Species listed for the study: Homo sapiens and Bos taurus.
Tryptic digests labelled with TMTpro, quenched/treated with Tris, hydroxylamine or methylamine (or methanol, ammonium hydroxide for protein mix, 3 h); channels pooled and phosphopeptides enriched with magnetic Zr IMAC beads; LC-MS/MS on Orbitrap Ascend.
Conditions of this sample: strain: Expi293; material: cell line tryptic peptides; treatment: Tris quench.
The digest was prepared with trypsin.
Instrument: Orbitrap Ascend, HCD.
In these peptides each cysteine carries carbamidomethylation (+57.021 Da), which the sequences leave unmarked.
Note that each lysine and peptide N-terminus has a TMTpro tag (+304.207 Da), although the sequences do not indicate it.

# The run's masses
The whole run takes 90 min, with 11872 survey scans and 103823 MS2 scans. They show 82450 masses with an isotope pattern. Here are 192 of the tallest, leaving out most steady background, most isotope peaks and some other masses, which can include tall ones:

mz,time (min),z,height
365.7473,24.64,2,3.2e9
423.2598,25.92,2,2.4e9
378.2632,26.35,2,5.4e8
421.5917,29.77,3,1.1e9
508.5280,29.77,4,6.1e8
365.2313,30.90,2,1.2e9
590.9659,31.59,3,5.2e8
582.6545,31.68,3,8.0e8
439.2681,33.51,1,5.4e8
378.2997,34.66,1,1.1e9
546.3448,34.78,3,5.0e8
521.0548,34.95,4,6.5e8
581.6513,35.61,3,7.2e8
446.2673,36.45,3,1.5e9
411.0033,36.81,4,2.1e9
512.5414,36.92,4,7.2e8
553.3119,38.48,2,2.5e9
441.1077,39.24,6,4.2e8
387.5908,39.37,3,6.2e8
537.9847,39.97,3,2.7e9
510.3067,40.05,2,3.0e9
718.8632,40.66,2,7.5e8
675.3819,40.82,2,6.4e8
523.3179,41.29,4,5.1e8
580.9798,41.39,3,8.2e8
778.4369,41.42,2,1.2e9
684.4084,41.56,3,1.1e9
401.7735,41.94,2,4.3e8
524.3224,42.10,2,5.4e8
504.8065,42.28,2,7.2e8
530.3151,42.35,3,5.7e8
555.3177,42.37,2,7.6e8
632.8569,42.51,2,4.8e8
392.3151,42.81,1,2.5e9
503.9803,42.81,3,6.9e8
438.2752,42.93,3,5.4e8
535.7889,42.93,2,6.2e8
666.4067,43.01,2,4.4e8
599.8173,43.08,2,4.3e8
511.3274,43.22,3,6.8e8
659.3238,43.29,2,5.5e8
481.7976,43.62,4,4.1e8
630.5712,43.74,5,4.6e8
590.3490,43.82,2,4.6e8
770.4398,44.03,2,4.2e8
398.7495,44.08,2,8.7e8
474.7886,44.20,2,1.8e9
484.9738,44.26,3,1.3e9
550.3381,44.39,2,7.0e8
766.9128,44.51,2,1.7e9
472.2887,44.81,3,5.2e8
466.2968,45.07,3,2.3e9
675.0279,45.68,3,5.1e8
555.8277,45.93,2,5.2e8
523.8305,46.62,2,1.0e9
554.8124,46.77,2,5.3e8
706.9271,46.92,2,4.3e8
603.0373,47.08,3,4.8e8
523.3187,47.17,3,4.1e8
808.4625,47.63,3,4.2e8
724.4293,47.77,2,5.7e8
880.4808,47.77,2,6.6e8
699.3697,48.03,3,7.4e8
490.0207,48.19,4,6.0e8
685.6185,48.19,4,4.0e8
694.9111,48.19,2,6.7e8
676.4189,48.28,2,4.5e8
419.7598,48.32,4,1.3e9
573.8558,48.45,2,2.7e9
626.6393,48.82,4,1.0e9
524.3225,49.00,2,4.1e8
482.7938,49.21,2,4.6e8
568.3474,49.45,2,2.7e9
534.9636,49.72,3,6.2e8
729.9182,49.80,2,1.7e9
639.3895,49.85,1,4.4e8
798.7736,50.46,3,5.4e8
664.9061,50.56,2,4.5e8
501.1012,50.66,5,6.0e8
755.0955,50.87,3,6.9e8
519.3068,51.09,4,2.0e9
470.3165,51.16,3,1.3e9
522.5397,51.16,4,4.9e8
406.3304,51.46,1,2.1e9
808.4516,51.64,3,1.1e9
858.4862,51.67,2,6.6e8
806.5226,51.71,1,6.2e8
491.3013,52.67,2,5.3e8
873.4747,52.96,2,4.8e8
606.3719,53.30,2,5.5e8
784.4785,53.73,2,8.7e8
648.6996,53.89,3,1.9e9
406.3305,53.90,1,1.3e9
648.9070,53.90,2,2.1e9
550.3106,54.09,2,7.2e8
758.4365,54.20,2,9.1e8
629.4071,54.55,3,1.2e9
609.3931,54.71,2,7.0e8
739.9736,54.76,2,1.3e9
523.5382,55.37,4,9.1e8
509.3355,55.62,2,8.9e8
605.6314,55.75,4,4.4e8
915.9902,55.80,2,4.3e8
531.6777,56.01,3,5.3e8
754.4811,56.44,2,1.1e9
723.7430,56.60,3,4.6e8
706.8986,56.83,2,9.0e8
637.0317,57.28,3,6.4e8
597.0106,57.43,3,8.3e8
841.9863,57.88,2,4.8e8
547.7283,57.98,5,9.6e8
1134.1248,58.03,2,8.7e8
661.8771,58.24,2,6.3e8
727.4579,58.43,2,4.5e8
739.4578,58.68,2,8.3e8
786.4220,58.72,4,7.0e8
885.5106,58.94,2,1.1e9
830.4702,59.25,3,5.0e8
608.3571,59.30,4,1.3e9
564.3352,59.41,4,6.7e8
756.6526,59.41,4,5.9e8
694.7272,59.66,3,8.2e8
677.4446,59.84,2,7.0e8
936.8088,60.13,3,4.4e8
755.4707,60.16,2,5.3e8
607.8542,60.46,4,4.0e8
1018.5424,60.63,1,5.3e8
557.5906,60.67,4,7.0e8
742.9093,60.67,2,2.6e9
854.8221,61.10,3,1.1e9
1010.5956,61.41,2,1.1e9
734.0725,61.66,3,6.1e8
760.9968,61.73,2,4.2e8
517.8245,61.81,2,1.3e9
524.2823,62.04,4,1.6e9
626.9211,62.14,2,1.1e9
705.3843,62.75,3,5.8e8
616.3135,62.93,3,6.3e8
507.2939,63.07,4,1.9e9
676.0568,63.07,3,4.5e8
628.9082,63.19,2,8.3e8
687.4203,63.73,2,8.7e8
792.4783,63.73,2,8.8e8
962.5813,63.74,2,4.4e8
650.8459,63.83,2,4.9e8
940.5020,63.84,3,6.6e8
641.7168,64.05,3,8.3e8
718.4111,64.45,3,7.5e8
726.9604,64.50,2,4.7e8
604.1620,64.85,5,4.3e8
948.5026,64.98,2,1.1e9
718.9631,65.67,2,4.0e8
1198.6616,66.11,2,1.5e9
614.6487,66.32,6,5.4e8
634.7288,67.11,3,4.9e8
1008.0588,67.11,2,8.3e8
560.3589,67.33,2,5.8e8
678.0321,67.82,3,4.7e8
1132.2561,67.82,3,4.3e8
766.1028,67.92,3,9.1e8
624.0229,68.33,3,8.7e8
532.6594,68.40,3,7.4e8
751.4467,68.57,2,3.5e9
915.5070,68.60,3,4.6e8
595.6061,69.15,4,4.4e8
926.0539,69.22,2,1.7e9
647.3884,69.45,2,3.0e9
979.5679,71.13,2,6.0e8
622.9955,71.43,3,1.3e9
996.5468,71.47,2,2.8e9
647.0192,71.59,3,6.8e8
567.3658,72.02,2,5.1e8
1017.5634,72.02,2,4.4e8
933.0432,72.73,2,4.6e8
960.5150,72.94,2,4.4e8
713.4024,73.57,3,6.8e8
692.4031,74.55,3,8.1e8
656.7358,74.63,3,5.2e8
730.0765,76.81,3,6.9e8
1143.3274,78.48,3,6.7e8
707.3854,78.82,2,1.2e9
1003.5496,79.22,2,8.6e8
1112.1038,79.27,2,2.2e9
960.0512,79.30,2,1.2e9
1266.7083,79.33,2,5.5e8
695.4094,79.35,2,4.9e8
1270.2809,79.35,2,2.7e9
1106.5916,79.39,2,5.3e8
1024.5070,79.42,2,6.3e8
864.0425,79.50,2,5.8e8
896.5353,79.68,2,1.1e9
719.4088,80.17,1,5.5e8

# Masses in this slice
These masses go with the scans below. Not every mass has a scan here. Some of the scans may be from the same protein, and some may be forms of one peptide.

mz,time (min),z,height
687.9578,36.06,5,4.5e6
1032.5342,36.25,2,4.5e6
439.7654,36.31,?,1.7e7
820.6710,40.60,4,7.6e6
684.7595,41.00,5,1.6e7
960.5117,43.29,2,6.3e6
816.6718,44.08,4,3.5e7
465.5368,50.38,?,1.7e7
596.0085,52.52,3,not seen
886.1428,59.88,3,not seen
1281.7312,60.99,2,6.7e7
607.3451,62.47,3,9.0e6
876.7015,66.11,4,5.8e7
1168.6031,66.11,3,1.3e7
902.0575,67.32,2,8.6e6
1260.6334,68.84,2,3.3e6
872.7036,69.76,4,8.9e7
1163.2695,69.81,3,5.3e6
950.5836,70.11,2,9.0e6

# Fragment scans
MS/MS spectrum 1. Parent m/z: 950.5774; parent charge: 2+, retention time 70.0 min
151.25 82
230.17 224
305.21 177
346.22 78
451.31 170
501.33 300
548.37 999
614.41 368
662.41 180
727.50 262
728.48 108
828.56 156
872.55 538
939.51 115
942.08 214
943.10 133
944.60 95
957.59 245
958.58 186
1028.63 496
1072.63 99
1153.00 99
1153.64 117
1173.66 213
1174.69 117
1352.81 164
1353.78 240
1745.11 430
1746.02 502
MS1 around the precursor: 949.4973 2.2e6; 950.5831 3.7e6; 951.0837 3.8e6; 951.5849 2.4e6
Peaks accounted for: y1 +K at 451.31; y2 +P at 548.37; y3 +N at 662.41; y5 +PL at 872.55; y7 +EA at 1072.63; y8 +T at 1173.66; b2 +PV at 501.33; b3 +L at 614.41; b4 +L at 727.50; b5 +T at 828.56; b6 +E at 957.59; b7 +A at 1028.63; b10 +PLN at 1352.81; precursor-NH3²⁺ at 942.08; whole tag at 305.21
Interpretation: PVLLTEAPLNPK - 99%
Protein: Actin, cytoplasmic 2 (ACTG1, P63261) (or a close relative)

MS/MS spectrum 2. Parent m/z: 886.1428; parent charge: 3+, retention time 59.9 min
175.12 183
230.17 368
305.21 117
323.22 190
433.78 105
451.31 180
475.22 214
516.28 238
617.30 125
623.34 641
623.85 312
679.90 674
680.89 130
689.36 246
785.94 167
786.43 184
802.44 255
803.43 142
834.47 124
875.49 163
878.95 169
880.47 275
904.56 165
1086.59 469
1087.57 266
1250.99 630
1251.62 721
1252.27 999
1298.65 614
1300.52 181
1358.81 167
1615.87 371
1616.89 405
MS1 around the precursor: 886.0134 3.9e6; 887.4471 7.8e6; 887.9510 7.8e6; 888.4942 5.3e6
Peaks accounted for: y1 +R at 175.12; y4 +GNE at 475.22; y6 +TI at 689.36; y7 +I at 802.44; y10 +GQV at 1086.59; y12 +PD at 1298.65; b2²⁺ +EK at 433.78; b6²⁺ at 679.90; b8²⁺ +PD at 785.94; precursor-NH3³⁺ at 880.47
Interpretation: EKSYELPDGQVITIGNER - 90%
Protein: Actin, cytoplasmic 2 (ACTG1, P63261) (or a close relative)

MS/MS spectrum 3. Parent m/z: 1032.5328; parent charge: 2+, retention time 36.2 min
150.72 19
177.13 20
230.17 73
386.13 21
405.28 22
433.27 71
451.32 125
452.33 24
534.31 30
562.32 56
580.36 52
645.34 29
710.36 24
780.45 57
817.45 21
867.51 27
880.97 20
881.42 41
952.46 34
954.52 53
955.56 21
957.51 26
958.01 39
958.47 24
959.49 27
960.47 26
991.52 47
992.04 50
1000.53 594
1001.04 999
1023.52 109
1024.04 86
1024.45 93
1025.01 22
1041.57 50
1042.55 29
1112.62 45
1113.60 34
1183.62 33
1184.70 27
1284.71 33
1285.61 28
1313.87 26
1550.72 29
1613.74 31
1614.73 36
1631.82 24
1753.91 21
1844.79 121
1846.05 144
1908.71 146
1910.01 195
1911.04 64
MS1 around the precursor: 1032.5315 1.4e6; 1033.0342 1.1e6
Peaks accounted for: y1 +K at 451.32; y2 +E at 580.36; y5 +SSL at 867.51; y7 +SS at 1041.57; y8 +A at 1112.62; y10 +TA at 1284.71; y13 +EM(+15.99)A at 1631.82; b1 +Q at 433.27; b2 +E at 562.32; b5 +M(+15.99)AT at 881.42; b6 +A at 952.46; b7 +A at 1023.52; b13 at 1613.74; a1 at 405.28; a2 at 534.31; precursor-NH3²⁺ at 1024.04
Interpretation: QEM(+15.99)ATAASSSSLEK - 99%
Protein: Actin, cytoplasmic 2 (ACTG1, P63261) (or a close relative)

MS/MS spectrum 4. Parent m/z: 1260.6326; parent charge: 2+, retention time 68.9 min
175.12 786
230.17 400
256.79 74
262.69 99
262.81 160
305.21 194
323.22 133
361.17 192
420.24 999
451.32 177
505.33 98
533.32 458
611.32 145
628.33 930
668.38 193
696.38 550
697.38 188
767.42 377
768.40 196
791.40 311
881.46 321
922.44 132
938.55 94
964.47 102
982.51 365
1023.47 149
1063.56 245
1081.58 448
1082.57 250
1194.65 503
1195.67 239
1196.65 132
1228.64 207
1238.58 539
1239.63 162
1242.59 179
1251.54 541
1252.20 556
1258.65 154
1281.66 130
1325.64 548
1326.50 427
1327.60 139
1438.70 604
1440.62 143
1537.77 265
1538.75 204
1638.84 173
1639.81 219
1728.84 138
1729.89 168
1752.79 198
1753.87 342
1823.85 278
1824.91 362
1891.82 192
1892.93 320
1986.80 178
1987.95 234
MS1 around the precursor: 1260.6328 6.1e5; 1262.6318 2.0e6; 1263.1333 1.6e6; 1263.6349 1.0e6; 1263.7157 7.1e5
Peaks accounted for: y1 +R at 175.12; y6 at 628.33; y7 +Y at 791.40; y8 +M at 922.44; y9 +T at 1023.47; y12 +GGT at 1238.58; y13 +S at 1325.64; y14 +L at 1438.70; y15 +V at 1537.77; y16 +T at 1638.84; y18 +AN at 1823.85; b1 +D at 420.24; b2 +L at 533.32; b3 +Y at 696.38; b4 +A at 767.42; b5 +N at 881.46; b6 +T at 982.51; b7 +V at 1081.58; b8 +L at 1194.65; b14 at 1728.84; y6-NH3 at 611.32; b7-H2O at 1063.56; a2 at 505.33; a3 at 668.38; whole tag at 305.21
Interpretation: DLYANTVLSGGTTMYPGIADR isolated at M+1 - 90%
Protein: Actin, cytoplasmic 2 (ACTG1, P63261) (or a close relative)

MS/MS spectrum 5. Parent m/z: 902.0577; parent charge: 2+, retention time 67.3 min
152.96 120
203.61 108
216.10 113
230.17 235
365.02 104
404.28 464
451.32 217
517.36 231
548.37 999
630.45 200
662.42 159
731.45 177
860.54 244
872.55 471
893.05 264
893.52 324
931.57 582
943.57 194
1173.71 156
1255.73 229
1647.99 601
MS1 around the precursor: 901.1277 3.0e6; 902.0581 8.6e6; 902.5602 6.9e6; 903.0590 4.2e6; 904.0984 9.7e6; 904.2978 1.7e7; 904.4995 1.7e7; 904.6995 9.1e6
Against scan 1, the neutral mass is about 97.04 Da lighter. The peaks in common include that scan's y1, y2, y3 and y5. Shifted by that mass: that scan's b4 to 630.45 (b3 here), b6 to 860.54 (b5 here).
Peaks accounted for: y1 +K at 451.32; y2 +P at 548.37; y3 +N at 662.42; y5 +PL at 872.55; y6 +A at 943.57; b1 +V at 404.28; b2 +L at 517.36; b3 +L at 630.45; b5 +TE at 860.54; b6 +A at 931.57; b9 +PLN at 1255.73; precursor-H2O²⁺ at 893.05
Interpretation: VLLTEAPLNPK - 99%
Protein: Actin, cytoplasmic 2 (ACTG1, P63261) (or a close relative)

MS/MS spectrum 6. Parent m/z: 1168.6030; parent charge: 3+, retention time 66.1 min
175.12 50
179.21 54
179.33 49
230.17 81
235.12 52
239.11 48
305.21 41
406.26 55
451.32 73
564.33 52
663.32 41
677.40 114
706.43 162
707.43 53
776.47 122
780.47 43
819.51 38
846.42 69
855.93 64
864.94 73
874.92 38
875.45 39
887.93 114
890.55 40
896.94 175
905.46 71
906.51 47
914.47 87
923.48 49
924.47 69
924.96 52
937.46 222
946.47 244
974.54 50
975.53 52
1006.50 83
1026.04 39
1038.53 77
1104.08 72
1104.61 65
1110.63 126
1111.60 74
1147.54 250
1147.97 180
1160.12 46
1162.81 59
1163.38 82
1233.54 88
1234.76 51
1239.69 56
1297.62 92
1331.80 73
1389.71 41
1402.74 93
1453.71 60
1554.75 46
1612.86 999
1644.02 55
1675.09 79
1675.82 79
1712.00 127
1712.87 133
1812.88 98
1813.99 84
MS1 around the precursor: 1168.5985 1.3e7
Peaks accounted for: y1 +R at 175.12; y6 at 706.43; y7 +L at 819.51; y8 +A at 890.55; y10 +GY at 1110.63; y11 +E at 1239.69; y12 +Y at 1402.74; y14 +PI at 1612.86; y17²⁺ +HTV at 975.53; y18²⁺ +T at 1026.04; y20²⁺ +GV at 1104.08; b1 +T at 406.26; b3 +TG at 564.33; b4 +I at 677.40; b5 +V at 776.47; b7 +M(+15.99)D at 1038.53; b10 +SGD at 1297.62; b12 +GV at 1453.71; b13 +T at 1554.75; b14²⁺ +H at 846.42; b15²⁺ +T at 896.94; b16²⁺ +V at 946.47; b7-CH4SO at 974.54; b12-CH4SO at 1389.71; b15-H2O²⁺ at 887.93; b16-H2O²⁺ at 937.46; int(TH) at 239.11; whole tag at 305.21
Interpretation: TTGIVM(+15.99)DSGDGVTHTVPIYEGYALPHAILR - 99%
Protein: Actin, cytoplasmic 2 (ACTG1, P63261) (or a close relative)

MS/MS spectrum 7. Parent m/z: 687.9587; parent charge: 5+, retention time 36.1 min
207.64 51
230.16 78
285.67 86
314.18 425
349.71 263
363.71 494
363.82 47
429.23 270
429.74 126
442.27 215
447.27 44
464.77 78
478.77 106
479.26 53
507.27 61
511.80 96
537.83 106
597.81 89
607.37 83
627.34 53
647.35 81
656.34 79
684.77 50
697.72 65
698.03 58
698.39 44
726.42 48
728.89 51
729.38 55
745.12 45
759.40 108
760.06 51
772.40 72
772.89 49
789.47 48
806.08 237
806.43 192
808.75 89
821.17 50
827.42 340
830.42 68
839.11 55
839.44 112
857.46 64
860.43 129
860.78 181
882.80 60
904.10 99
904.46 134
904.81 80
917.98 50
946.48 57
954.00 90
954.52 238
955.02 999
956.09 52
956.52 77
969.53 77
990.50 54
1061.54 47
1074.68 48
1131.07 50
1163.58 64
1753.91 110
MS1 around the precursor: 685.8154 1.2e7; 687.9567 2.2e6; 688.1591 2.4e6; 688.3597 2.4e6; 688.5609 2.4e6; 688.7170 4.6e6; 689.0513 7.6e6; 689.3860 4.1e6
Peaks accounted for: y5²⁺ at 447.27; y6²⁺ +E at 511.80; y8²⁺ +GD at 597.81; y9²⁺ +V at 647.35; y10²⁺ +Y at 728.89; y11²⁺ +S at 772.40; y13³⁺ +KD at 697.72; y15³⁺ +GQ at 759.40; y17³⁺ +GM(+15.99) at 827.42; y18³⁺ +V at 860.43; b1 +H at 442.27; b2²⁺ +Q at 285.67; b3 +G at 627.34; b3²⁺ at 314.18; b4 +V at 726.42; b4²⁺ at 363.71; b5 +M at 857.46; b5²⁺ at 429.23; b6 +V at 956.52; b6²⁺ at 478.77; b7²⁺ +G at 507.27; b13²⁺ at 990.50; b5-H2O at 839.44
Interpretation: HQGVMVGM(+15.99)GQKDSYVGDEAQSKR - 99%
Protein: Actin, cytoplasmic 2 (ACTG1, P63261) (or a close relative)

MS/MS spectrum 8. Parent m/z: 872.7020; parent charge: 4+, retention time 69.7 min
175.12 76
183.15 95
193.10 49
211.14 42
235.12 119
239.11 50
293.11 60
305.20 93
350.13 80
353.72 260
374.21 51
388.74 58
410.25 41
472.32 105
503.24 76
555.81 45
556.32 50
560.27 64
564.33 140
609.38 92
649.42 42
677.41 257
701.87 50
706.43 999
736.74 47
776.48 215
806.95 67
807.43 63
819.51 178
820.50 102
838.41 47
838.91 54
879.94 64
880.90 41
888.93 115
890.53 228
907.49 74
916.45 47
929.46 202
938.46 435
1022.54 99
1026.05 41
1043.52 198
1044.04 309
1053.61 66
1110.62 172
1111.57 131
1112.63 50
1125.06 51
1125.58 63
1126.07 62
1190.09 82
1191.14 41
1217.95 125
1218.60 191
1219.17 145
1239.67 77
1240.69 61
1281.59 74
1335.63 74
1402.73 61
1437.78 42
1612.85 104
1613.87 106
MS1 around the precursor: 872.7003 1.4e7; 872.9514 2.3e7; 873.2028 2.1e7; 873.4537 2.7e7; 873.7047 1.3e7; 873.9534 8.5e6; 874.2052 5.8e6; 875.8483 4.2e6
Compared with scan 6, this peptide measures about 16.01 Da lighter. Recurring here: scan 6's y1, y6, y7, y10, y11, y12, y14 and y18²⁺. Shifted by that mass, divided by the ion's charge: that scan's b14²⁺ to 838.41, b15²⁺ to 888.93, b16²⁺ to 938.46.
Peaks accounted for: y1 +R at 175.12; y4 +AIL at 472.32; y5 +H at 609.38; y5²⁺ at 305.20; y6 +P at 706.43; y6²⁺ at 353.72; y7 +L at 819.51; y7²⁺ at 410.25; y9 +YA at 1053.61; y10 +G at 1110.62; y11 +E at 1239.67; y12 +Y at 1402.73; y12²⁺ at 701.87; y14 +PI at 1612.85; y14²⁺ at 806.95; y18²⁺ at 1026.05; y22²⁺ at 1190.09; b3 +TTG at 564.33; b4 +I at 677.41; b5 +V at 776.48; b7 +MD at 1022.54; b14²⁺ at 838.41; b15²⁺ +T at 888.93; b16²⁺ +V at 938.46; b18²⁺ +PI at 1043.52; b19²⁺ +Y at 1125.06; b15-H2O²⁺ at 879.94; b16-H2O²⁺ at 929.46; int(PI-CO) at 183.15; int(PI) at 211.14; int(PH) at 235.12; int(TH) at 239.11; int(YE) at 293.11; int(YEG) at 350.13; int(PIY) at 374.21; int(PIYE) at 503.24; int(PIYEG) at 560.27; b14²⁺ isotope at 838.91
Interpretation: TTGIVMDSGDGVTHTVPIYEGYALPHAILR - 99%
Protein: Actin, cytoplasmic 2 (ACTG1, P63261) (or a close relative)

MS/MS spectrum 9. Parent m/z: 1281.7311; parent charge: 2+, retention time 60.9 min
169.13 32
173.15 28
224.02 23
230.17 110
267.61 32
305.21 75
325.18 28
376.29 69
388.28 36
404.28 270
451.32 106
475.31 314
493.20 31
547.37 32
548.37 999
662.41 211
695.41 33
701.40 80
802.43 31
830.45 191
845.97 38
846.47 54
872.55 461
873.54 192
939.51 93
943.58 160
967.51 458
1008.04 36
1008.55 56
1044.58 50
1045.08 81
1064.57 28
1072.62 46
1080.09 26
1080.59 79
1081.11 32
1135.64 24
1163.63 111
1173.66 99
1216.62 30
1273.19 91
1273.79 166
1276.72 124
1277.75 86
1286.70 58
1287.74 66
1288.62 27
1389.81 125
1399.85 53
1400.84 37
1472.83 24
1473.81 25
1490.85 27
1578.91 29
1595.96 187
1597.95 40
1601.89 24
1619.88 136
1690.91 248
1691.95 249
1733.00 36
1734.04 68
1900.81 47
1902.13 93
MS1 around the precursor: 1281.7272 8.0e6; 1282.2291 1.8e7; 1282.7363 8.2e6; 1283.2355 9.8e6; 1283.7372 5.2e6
Compared with scan 1, this peptide measures about 662.31 Da heavier. Shared peaks include scan 1's y1, y2, y3, y5, y7 and y8. Shifted by that mass: that scan's b2 to 1163.63 (b8 here), b3 to 1276.72 (b9 here), b4 to 1389.81 (b10 here), b5 to 1490.85 (b11 here), b6 to 1619.88 (b12 here).
Peaks accounted for: y1 +K at 451.32; y2 +P at 548.37; y3 +N at 662.41; y5 +PL at 872.55; y6 +A at 943.58; y7 +E at 1072.62; y8 +T at 1173.66; y10 +LL at 1399.85; y12 +PV at 1595.96; y13 +H at 1733.00; y16²⁺ +PEE at 1044.58; y17²⁺ +A at 1080.09; b1 +V at 404.28; b2 +A at 475.31; b4 +PE at 701.40; b5 +E at 830.45; b6 +H at 967.51; b7 +P at 1064.57; b8 +V at 1163.63; b9 +L at 1276.72; b10 +L at 1389.81; b10²⁺ at 695.41; b11 +T at 1490.85; b12 +E at 1619.88; b13 +A at 1690.91; b13²⁺ at 845.97; b16²⁺ +PLN at 1008.04; y12-NH3 at 1578.91; b11-H2O at 1472.83; b12-H2O at 1601.89; a1 at 376.29; a6 at 939.51; precursor-NH3²⁺ at 1273.19; int(PLN) at 325.18; int(PEEH) at 493.20; whole tag at 305.21; b13²⁺ isotope at 846.47; b16²⁺ isotope at 1008.55; y16²⁺ isotope at 1045.08
Interpretation: VAPEEHPVLLTEAPLNPK - 99%
Protein: Actin, cytoplasmic 2 (ACTG1, P63261) (or a close relative)

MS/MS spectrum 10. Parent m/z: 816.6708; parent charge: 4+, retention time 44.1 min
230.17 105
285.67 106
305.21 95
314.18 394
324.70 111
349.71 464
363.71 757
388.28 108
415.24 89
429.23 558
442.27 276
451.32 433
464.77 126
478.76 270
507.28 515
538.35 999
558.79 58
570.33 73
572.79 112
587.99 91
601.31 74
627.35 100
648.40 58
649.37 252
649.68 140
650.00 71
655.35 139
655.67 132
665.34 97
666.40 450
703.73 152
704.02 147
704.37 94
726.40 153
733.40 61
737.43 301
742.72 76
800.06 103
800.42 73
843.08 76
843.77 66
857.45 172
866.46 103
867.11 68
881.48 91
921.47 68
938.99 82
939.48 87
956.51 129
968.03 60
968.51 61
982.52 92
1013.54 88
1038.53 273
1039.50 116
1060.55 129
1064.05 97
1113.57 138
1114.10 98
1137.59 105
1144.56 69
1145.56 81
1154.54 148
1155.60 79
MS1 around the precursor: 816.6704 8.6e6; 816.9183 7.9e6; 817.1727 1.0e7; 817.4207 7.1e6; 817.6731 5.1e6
Relative to scan 7, this peptide measures about 172.10 Da lighter. Shared peaks include that scan's b3, b3²⁺, b4²⁺, b5, b5²⁺, b6, b6²⁺ and b7²⁺.
Peaks accounted for: y1 +K at 451.32; y2 +S at 538.35; y3 +Q at 666.40; y4 +A at 737.43; y7 +GDE at 1038.53; y8 +V at 1137.59; y12²⁺ at 968.03; y14²⁺ +GQ at 1060.55; b1 +H at 442.27; b2 +Q at 570.33; b2²⁺ at 285.67; b3 +G at 627.35; b3²⁺ at 314.18; b4 +V at 726.40; b4²⁺ at 363.71; b5 +M at 857.45; b5²⁺ at 429.23; b6 +V at 956.51; b6²⁺ at 478.76; b7 +G at 1013.54; b7²⁺ at 507.28; b8 +M at 1144.56; b8²⁺ at 572.79; b9²⁺ +G at 601.31; b10²⁺ +Q at 665.34; b11²⁺ +K at 881.48; b11³⁺ at 587.99; b12²⁺ +D at 938.99; b13²⁺ +S at 982.52; b13³⁺ at 655.35; b14²⁺ +Y at 1064.05; b15²⁺ +V at 1113.57; b15³⁺ at 742.72; b17³⁺ +GD at 800.06; b18³⁺ +E at 843.08; y3-H2O at 648.40; y3-NH3 at 649.37; y3-H2O²⁺ at 324.70; y16-H2O²⁺ at 1145.56; b6-NH3 at 939.48; whole tag at 305.21
Interpretation: HQGVMVGMGQKDSYVGDEAQSK - 99%
Protein: Actin, cytoplasmic 2 (ACTG1, P63261) (or a close relative)

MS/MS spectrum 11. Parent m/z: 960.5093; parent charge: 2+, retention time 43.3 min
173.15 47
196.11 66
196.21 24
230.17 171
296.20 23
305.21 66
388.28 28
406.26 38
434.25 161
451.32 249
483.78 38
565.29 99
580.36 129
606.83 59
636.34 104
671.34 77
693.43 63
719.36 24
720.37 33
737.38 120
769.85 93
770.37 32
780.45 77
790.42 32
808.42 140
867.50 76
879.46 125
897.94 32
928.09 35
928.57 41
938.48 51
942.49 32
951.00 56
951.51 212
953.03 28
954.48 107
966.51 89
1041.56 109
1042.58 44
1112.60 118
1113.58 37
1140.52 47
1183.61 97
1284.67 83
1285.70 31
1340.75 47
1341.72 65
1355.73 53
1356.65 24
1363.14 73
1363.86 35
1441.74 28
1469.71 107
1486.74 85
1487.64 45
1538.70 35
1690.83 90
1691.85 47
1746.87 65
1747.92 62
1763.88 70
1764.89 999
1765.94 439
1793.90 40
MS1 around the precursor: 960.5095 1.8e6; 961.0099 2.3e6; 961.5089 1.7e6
Relative to scan 3, the neutral mass is about 144.05 Da lighter. Shared peaks include scan 3's y1, y2, y5, y7 and y8. Moved by the same mass: that scan's b5 to 737.38 (b4 here), b6 to 808.42 (b5 here), b7 to 879.46 (b6 here), b13 to 1469.71 (b12 here).
Peaks accounted for: y1 +K at 451.32; y2 +E at 580.36; y5 +SSL at 867.50; y7 +SS at 1041.56; y8 +A at 1112.60; y11 +ATA at 1355.73; b1 +E at 434.25; b2 +M at 565.29; b3 +A at 636.34; b4 +T at 737.38; b5 +A at 808.42; b6 +A at 879.46; b7 +S at 966.51; b12 at 1469.71; b4-H2O at 719.36; b5-H2O at 790.42; a1 at 406.26; precursor-H2O²⁺ at 951.51; whole tag at 305.21
Interpretation: EMATAASSSSLEK - 99%
Protein: Actin, cytoplasmic 2 (ACTG1, P63261) (or a close relative)

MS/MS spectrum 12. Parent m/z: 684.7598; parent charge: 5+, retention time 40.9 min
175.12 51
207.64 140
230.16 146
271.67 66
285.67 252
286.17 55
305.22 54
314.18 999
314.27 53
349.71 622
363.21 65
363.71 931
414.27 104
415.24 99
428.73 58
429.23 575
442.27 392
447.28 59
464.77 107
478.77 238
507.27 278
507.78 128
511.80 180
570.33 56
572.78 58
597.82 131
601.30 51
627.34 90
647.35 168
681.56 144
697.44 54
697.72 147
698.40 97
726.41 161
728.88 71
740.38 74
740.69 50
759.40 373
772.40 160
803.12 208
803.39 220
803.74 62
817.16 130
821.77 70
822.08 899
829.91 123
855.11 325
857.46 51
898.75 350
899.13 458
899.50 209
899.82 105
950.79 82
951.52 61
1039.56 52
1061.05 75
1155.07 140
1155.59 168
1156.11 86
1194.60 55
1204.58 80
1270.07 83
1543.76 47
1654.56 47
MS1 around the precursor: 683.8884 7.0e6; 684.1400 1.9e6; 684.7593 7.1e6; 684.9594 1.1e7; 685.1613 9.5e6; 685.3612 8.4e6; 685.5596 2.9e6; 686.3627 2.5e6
Compared with scan 7, this peptide measures about 15.99 Da lighter. Recurring here: scan 7's y5²⁺, y6²⁺, y8²⁺, y9²⁺, y10²⁺, y11²⁺, y13³⁺ and y15³⁺. Shifted by that mass, divided by the ion's charge: scan 7's y17³⁺ to 822.08, y18³⁺ to 855.11.
Peaks accounted for: y1 +R at 175.12; y5²⁺ at 447.28; y6²⁺ +E at 511.80; y8²⁺ +GD at 597.82; y9²⁺ +V at 647.35; y10²⁺ +Y at 728.88; y11 +S at 1543.76; y11²⁺ at 772.40; y12²⁺ +D at 829.91; y13³⁺ +K at 697.72; y15³⁺ +GQ at 759.40; y17³⁺ +GM at 822.08; y18³⁺ +V at 855.11; b1 +H at 442.27; b2 +Q at 570.33; b2²⁺ at 285.67; b3 +G at 627.34; b3²⁺ at 314.18; b4 +V at 726.41; b4²⁺ at 363.71; b5 +M at 857.46; b5²⁺ at 429.23; b6²⁺ +V at 478.77; b7²⁺ +G at 507.27; b8²⁺ +M at 572.78; b9²⁺ +G at 601.30; a1 at 414.27
Interpretation: HQGVMVGMGQKDSYVGDEAQSKR - 99%
Protein: Actin, cytoplasmic 2 (ACTG1, P63261) (or a close relative)

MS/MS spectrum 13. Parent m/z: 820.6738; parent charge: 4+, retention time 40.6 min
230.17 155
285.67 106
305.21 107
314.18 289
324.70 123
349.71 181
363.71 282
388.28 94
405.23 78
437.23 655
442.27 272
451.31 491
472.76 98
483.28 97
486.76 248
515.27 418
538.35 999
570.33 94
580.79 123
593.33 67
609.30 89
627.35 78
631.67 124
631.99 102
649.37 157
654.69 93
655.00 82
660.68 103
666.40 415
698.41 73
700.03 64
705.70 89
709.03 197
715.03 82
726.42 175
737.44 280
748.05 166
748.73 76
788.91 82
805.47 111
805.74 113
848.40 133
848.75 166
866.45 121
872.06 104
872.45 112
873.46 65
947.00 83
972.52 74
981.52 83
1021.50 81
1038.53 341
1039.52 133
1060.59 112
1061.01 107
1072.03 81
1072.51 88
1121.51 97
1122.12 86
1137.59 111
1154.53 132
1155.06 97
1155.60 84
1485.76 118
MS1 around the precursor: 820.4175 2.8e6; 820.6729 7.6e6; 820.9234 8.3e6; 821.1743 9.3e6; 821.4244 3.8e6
Compared with scan 10, this peptide measures about 16.01 Da heavier. The peaks in common include that scan's b4, b4²⁺, y1, y2, y3, y4, y7 and y8. Moved by the same mass, divided by the ion's charge: that scan's b5 to 873.46, b5²⁺ to 437.23, b6 to 972.52, b6²⁺ to 486.76, b7²⁺ to 515.27.
Peaks accounted for: y1 +K at 451.31; y2 +S at 538.35; y3 +Q at 666.40; y4 +A at 737.44; y6 +DE at 981.52; y7 +G at 1038.53; y8 +V at 1137.59; b1 +H at 442.27; b2 +Q at 570.33; b2²⁺ at 285.67; b3 +G at 627.35; b3²⁺ at 314.18; b4 +V at 726.42; b4²⁺ at 363.71; b5 +M(+15.99) at 873.46; b5²⁺ at 437.23; b6 +V at 972.52; b6²⁺ at 486.76; b7²⁺ +G at 515.27; b8²⁺ +M at 580.79; b9²⁺ +G at 609.30; b11³⁺ +QK at 593.33; b12²⁺ +D at 947.00; b12³⁺ at 631.67; b13³⁺ +S at 660.68; b14²⁺ +Y at 1072.03; b14³⁺ at 715.03; b15³⁺ +V at 748.05; b18³⁺ +GDE at 848.40; y3-NH3 at 649.37; y3-H2O²⁺ at 324.70; y7-NH3 at 1021.50; whole tag at 305.21
Interpretation: HQGVM(+15.99)VGMGQKDSYVGDEAQSK - 99%
Protein: Actin, cytoplasmic 2 (ACTG1, P63261) (or a close relative)

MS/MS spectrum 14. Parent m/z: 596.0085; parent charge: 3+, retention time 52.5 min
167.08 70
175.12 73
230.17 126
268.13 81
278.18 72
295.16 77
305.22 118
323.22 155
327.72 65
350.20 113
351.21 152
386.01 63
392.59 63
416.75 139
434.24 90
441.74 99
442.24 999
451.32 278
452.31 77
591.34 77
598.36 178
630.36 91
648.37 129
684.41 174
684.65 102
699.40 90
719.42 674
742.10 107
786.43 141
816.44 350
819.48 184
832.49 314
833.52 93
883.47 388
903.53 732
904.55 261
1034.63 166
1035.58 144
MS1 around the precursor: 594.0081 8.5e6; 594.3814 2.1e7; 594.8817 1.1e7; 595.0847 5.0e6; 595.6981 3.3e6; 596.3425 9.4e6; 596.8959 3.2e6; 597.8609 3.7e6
Peaks accounted for: y1 +K at 451.32; y2 +M(+15.99) at 598.36; y3 +T at 699.40; y3²⁺ at 350.20; y4 +S at 786.43; y5 +P at 883.47; y5²⁺ at 442.24; b1 +E at 434.24; b3 +IT at 648.37; b4 +A at 719.42; b5 +L at 832.49; b6 +A at 903.53; y5-CH4SO at 819.48; b3-H2O at 630.36
Interpretation: EITALAPSTM(+15.99)K - 99%
Protein: Actin, cytoplasmic 2 (ACTG1, P63261) (or a close relative)

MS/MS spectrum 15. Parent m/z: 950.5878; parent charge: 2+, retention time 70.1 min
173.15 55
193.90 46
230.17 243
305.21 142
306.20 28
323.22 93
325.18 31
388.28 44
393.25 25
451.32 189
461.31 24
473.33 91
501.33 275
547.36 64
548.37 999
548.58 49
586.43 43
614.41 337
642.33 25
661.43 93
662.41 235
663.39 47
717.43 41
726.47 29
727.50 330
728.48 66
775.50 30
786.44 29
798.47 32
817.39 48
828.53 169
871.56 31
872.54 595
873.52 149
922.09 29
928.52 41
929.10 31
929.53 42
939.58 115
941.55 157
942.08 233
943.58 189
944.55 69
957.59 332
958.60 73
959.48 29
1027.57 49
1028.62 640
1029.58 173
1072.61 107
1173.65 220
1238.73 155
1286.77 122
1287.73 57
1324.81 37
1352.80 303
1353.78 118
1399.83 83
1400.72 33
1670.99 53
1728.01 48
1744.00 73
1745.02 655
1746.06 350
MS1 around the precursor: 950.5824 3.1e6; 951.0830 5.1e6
Same precursor as scan 1 and at about the same time. Shared peaks include that scan's b4, b6, b7, b10, y1, y2, y3 and y5.
Peaks accounted for: y1 +K at 451.32; y2 +P at 548.37; y3 +N at 662.41; y4 +L at 775.50; y5 +P at 872.54; y6 +A at 943.58; y9 +LTE at 1286.77; y10 +L at 1399.83; b2 +PV at 501.33; b3 +L at 614.41; b4 +L at 727.50; b5 +T at 828.53; b6 +E at 957.59; b7 +A at 1028.62; b10 +PLN at 1352.80; b6-H2O at 939.58; a2 at 473.33; a10 at 1324.81; precursor-NH3²⁺ at 942.08; int(PLN) at 325.18; whole tag at 305.21
Interpretation: PVLLTEAPLNPK - 99%
Protein: Actin, cytoplasmic 2 (ACTG1, P63261) (or a close relative)

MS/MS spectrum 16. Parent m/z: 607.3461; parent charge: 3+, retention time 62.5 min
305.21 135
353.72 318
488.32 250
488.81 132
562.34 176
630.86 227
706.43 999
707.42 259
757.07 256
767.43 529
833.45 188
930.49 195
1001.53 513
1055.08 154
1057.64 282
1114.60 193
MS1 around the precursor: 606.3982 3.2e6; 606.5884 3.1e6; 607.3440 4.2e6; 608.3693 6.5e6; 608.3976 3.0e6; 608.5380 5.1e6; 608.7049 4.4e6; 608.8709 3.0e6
Peaks accounted for: y6 at 706.43; y6²⁺ at 353.72; b4 at 767.43; b5 +Y at 930.49; b6 +A at 1001.53; b7 +L at 1114.60
Interpretation: IYEGYALPHAILR - 80%
Protein: Actin, cytoplasmic 2 (ACTG1, P63261) (or a close relative), if the peptide is right

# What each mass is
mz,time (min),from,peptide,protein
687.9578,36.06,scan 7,HQGVMVGM(+15.99)GQKDSYVGDEAQSKR,ACTG1 (or a close relative)
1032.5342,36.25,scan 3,QEM(+15.99)ATAASSSSLEK,ACTG1 (or a close relative)
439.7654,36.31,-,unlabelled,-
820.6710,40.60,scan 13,HQGVM(+15.99)VGMGQKDSYVGDEAQSK,ACTG1 (or a close relative)
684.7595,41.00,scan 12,HQGVMVGMGQKDSYVGDEAQSKR,ACTG1 (or a close relative)
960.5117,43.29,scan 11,EMATAASSSSLEK,ACTG1 (or a close relative)
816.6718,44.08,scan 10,HQGVMVGMGQKDSYVGDEAQSK,ACTG1 (or a close relative)
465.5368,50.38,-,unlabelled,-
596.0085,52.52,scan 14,EITALAPSTM(+15.99)K,ACTG1 (or a close relative)
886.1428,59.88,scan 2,EKSYELPDGQVITIGNER,ACTG1 (or a close relative)
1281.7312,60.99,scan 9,VAPEEHPVLLTEAPLNPK,ACTG1 (or a close relative)
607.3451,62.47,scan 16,IYEGYALPHAILR (uncertain),"ACTG1 (or a close relative), if the peptide is right"
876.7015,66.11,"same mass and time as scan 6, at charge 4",TTGIVM(+15.99)DSGDGVTHTVPIYEGYALPHAILR,ACTG1 (or a close relative)
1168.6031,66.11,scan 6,TTGIVM(+15.99)DSGDGVTHTVPIYEGYALPHAILR,ACTG1 (or a close relative)
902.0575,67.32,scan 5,VLLTEAPLNPK,ACTG1 (or a close relative)
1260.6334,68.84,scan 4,DLYANTVLSGGTTMYPGIADR isolated at M+1,ACTG1 (or a close relative)
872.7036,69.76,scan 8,TTGIVMDSGDGVTHTVPIYEGYALPHAILR,ACTG1 (or a close relative)
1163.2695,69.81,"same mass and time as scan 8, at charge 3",TTGIVMDSGDGVTHTVPIYEGYALPHAILR,ACTG1 (or a close relative)
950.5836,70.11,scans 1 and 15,PVLLTEAPLNPK,ACTG1 (or a close relative)

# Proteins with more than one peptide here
- Scans 1, 2, 3, 4, 5, 6, 7, 8, 9, 10, 11, 12, 13, 14 and 15: 11 peptides of Actin, cytoplasmic 2 (ACTG1, P63261). These scans cover residues 40-62, 96-113, 148-177, 225-254, 292-312 and 316-326 of its 375 residues. Each could also come from a close relative. Scan 16 may belong here too.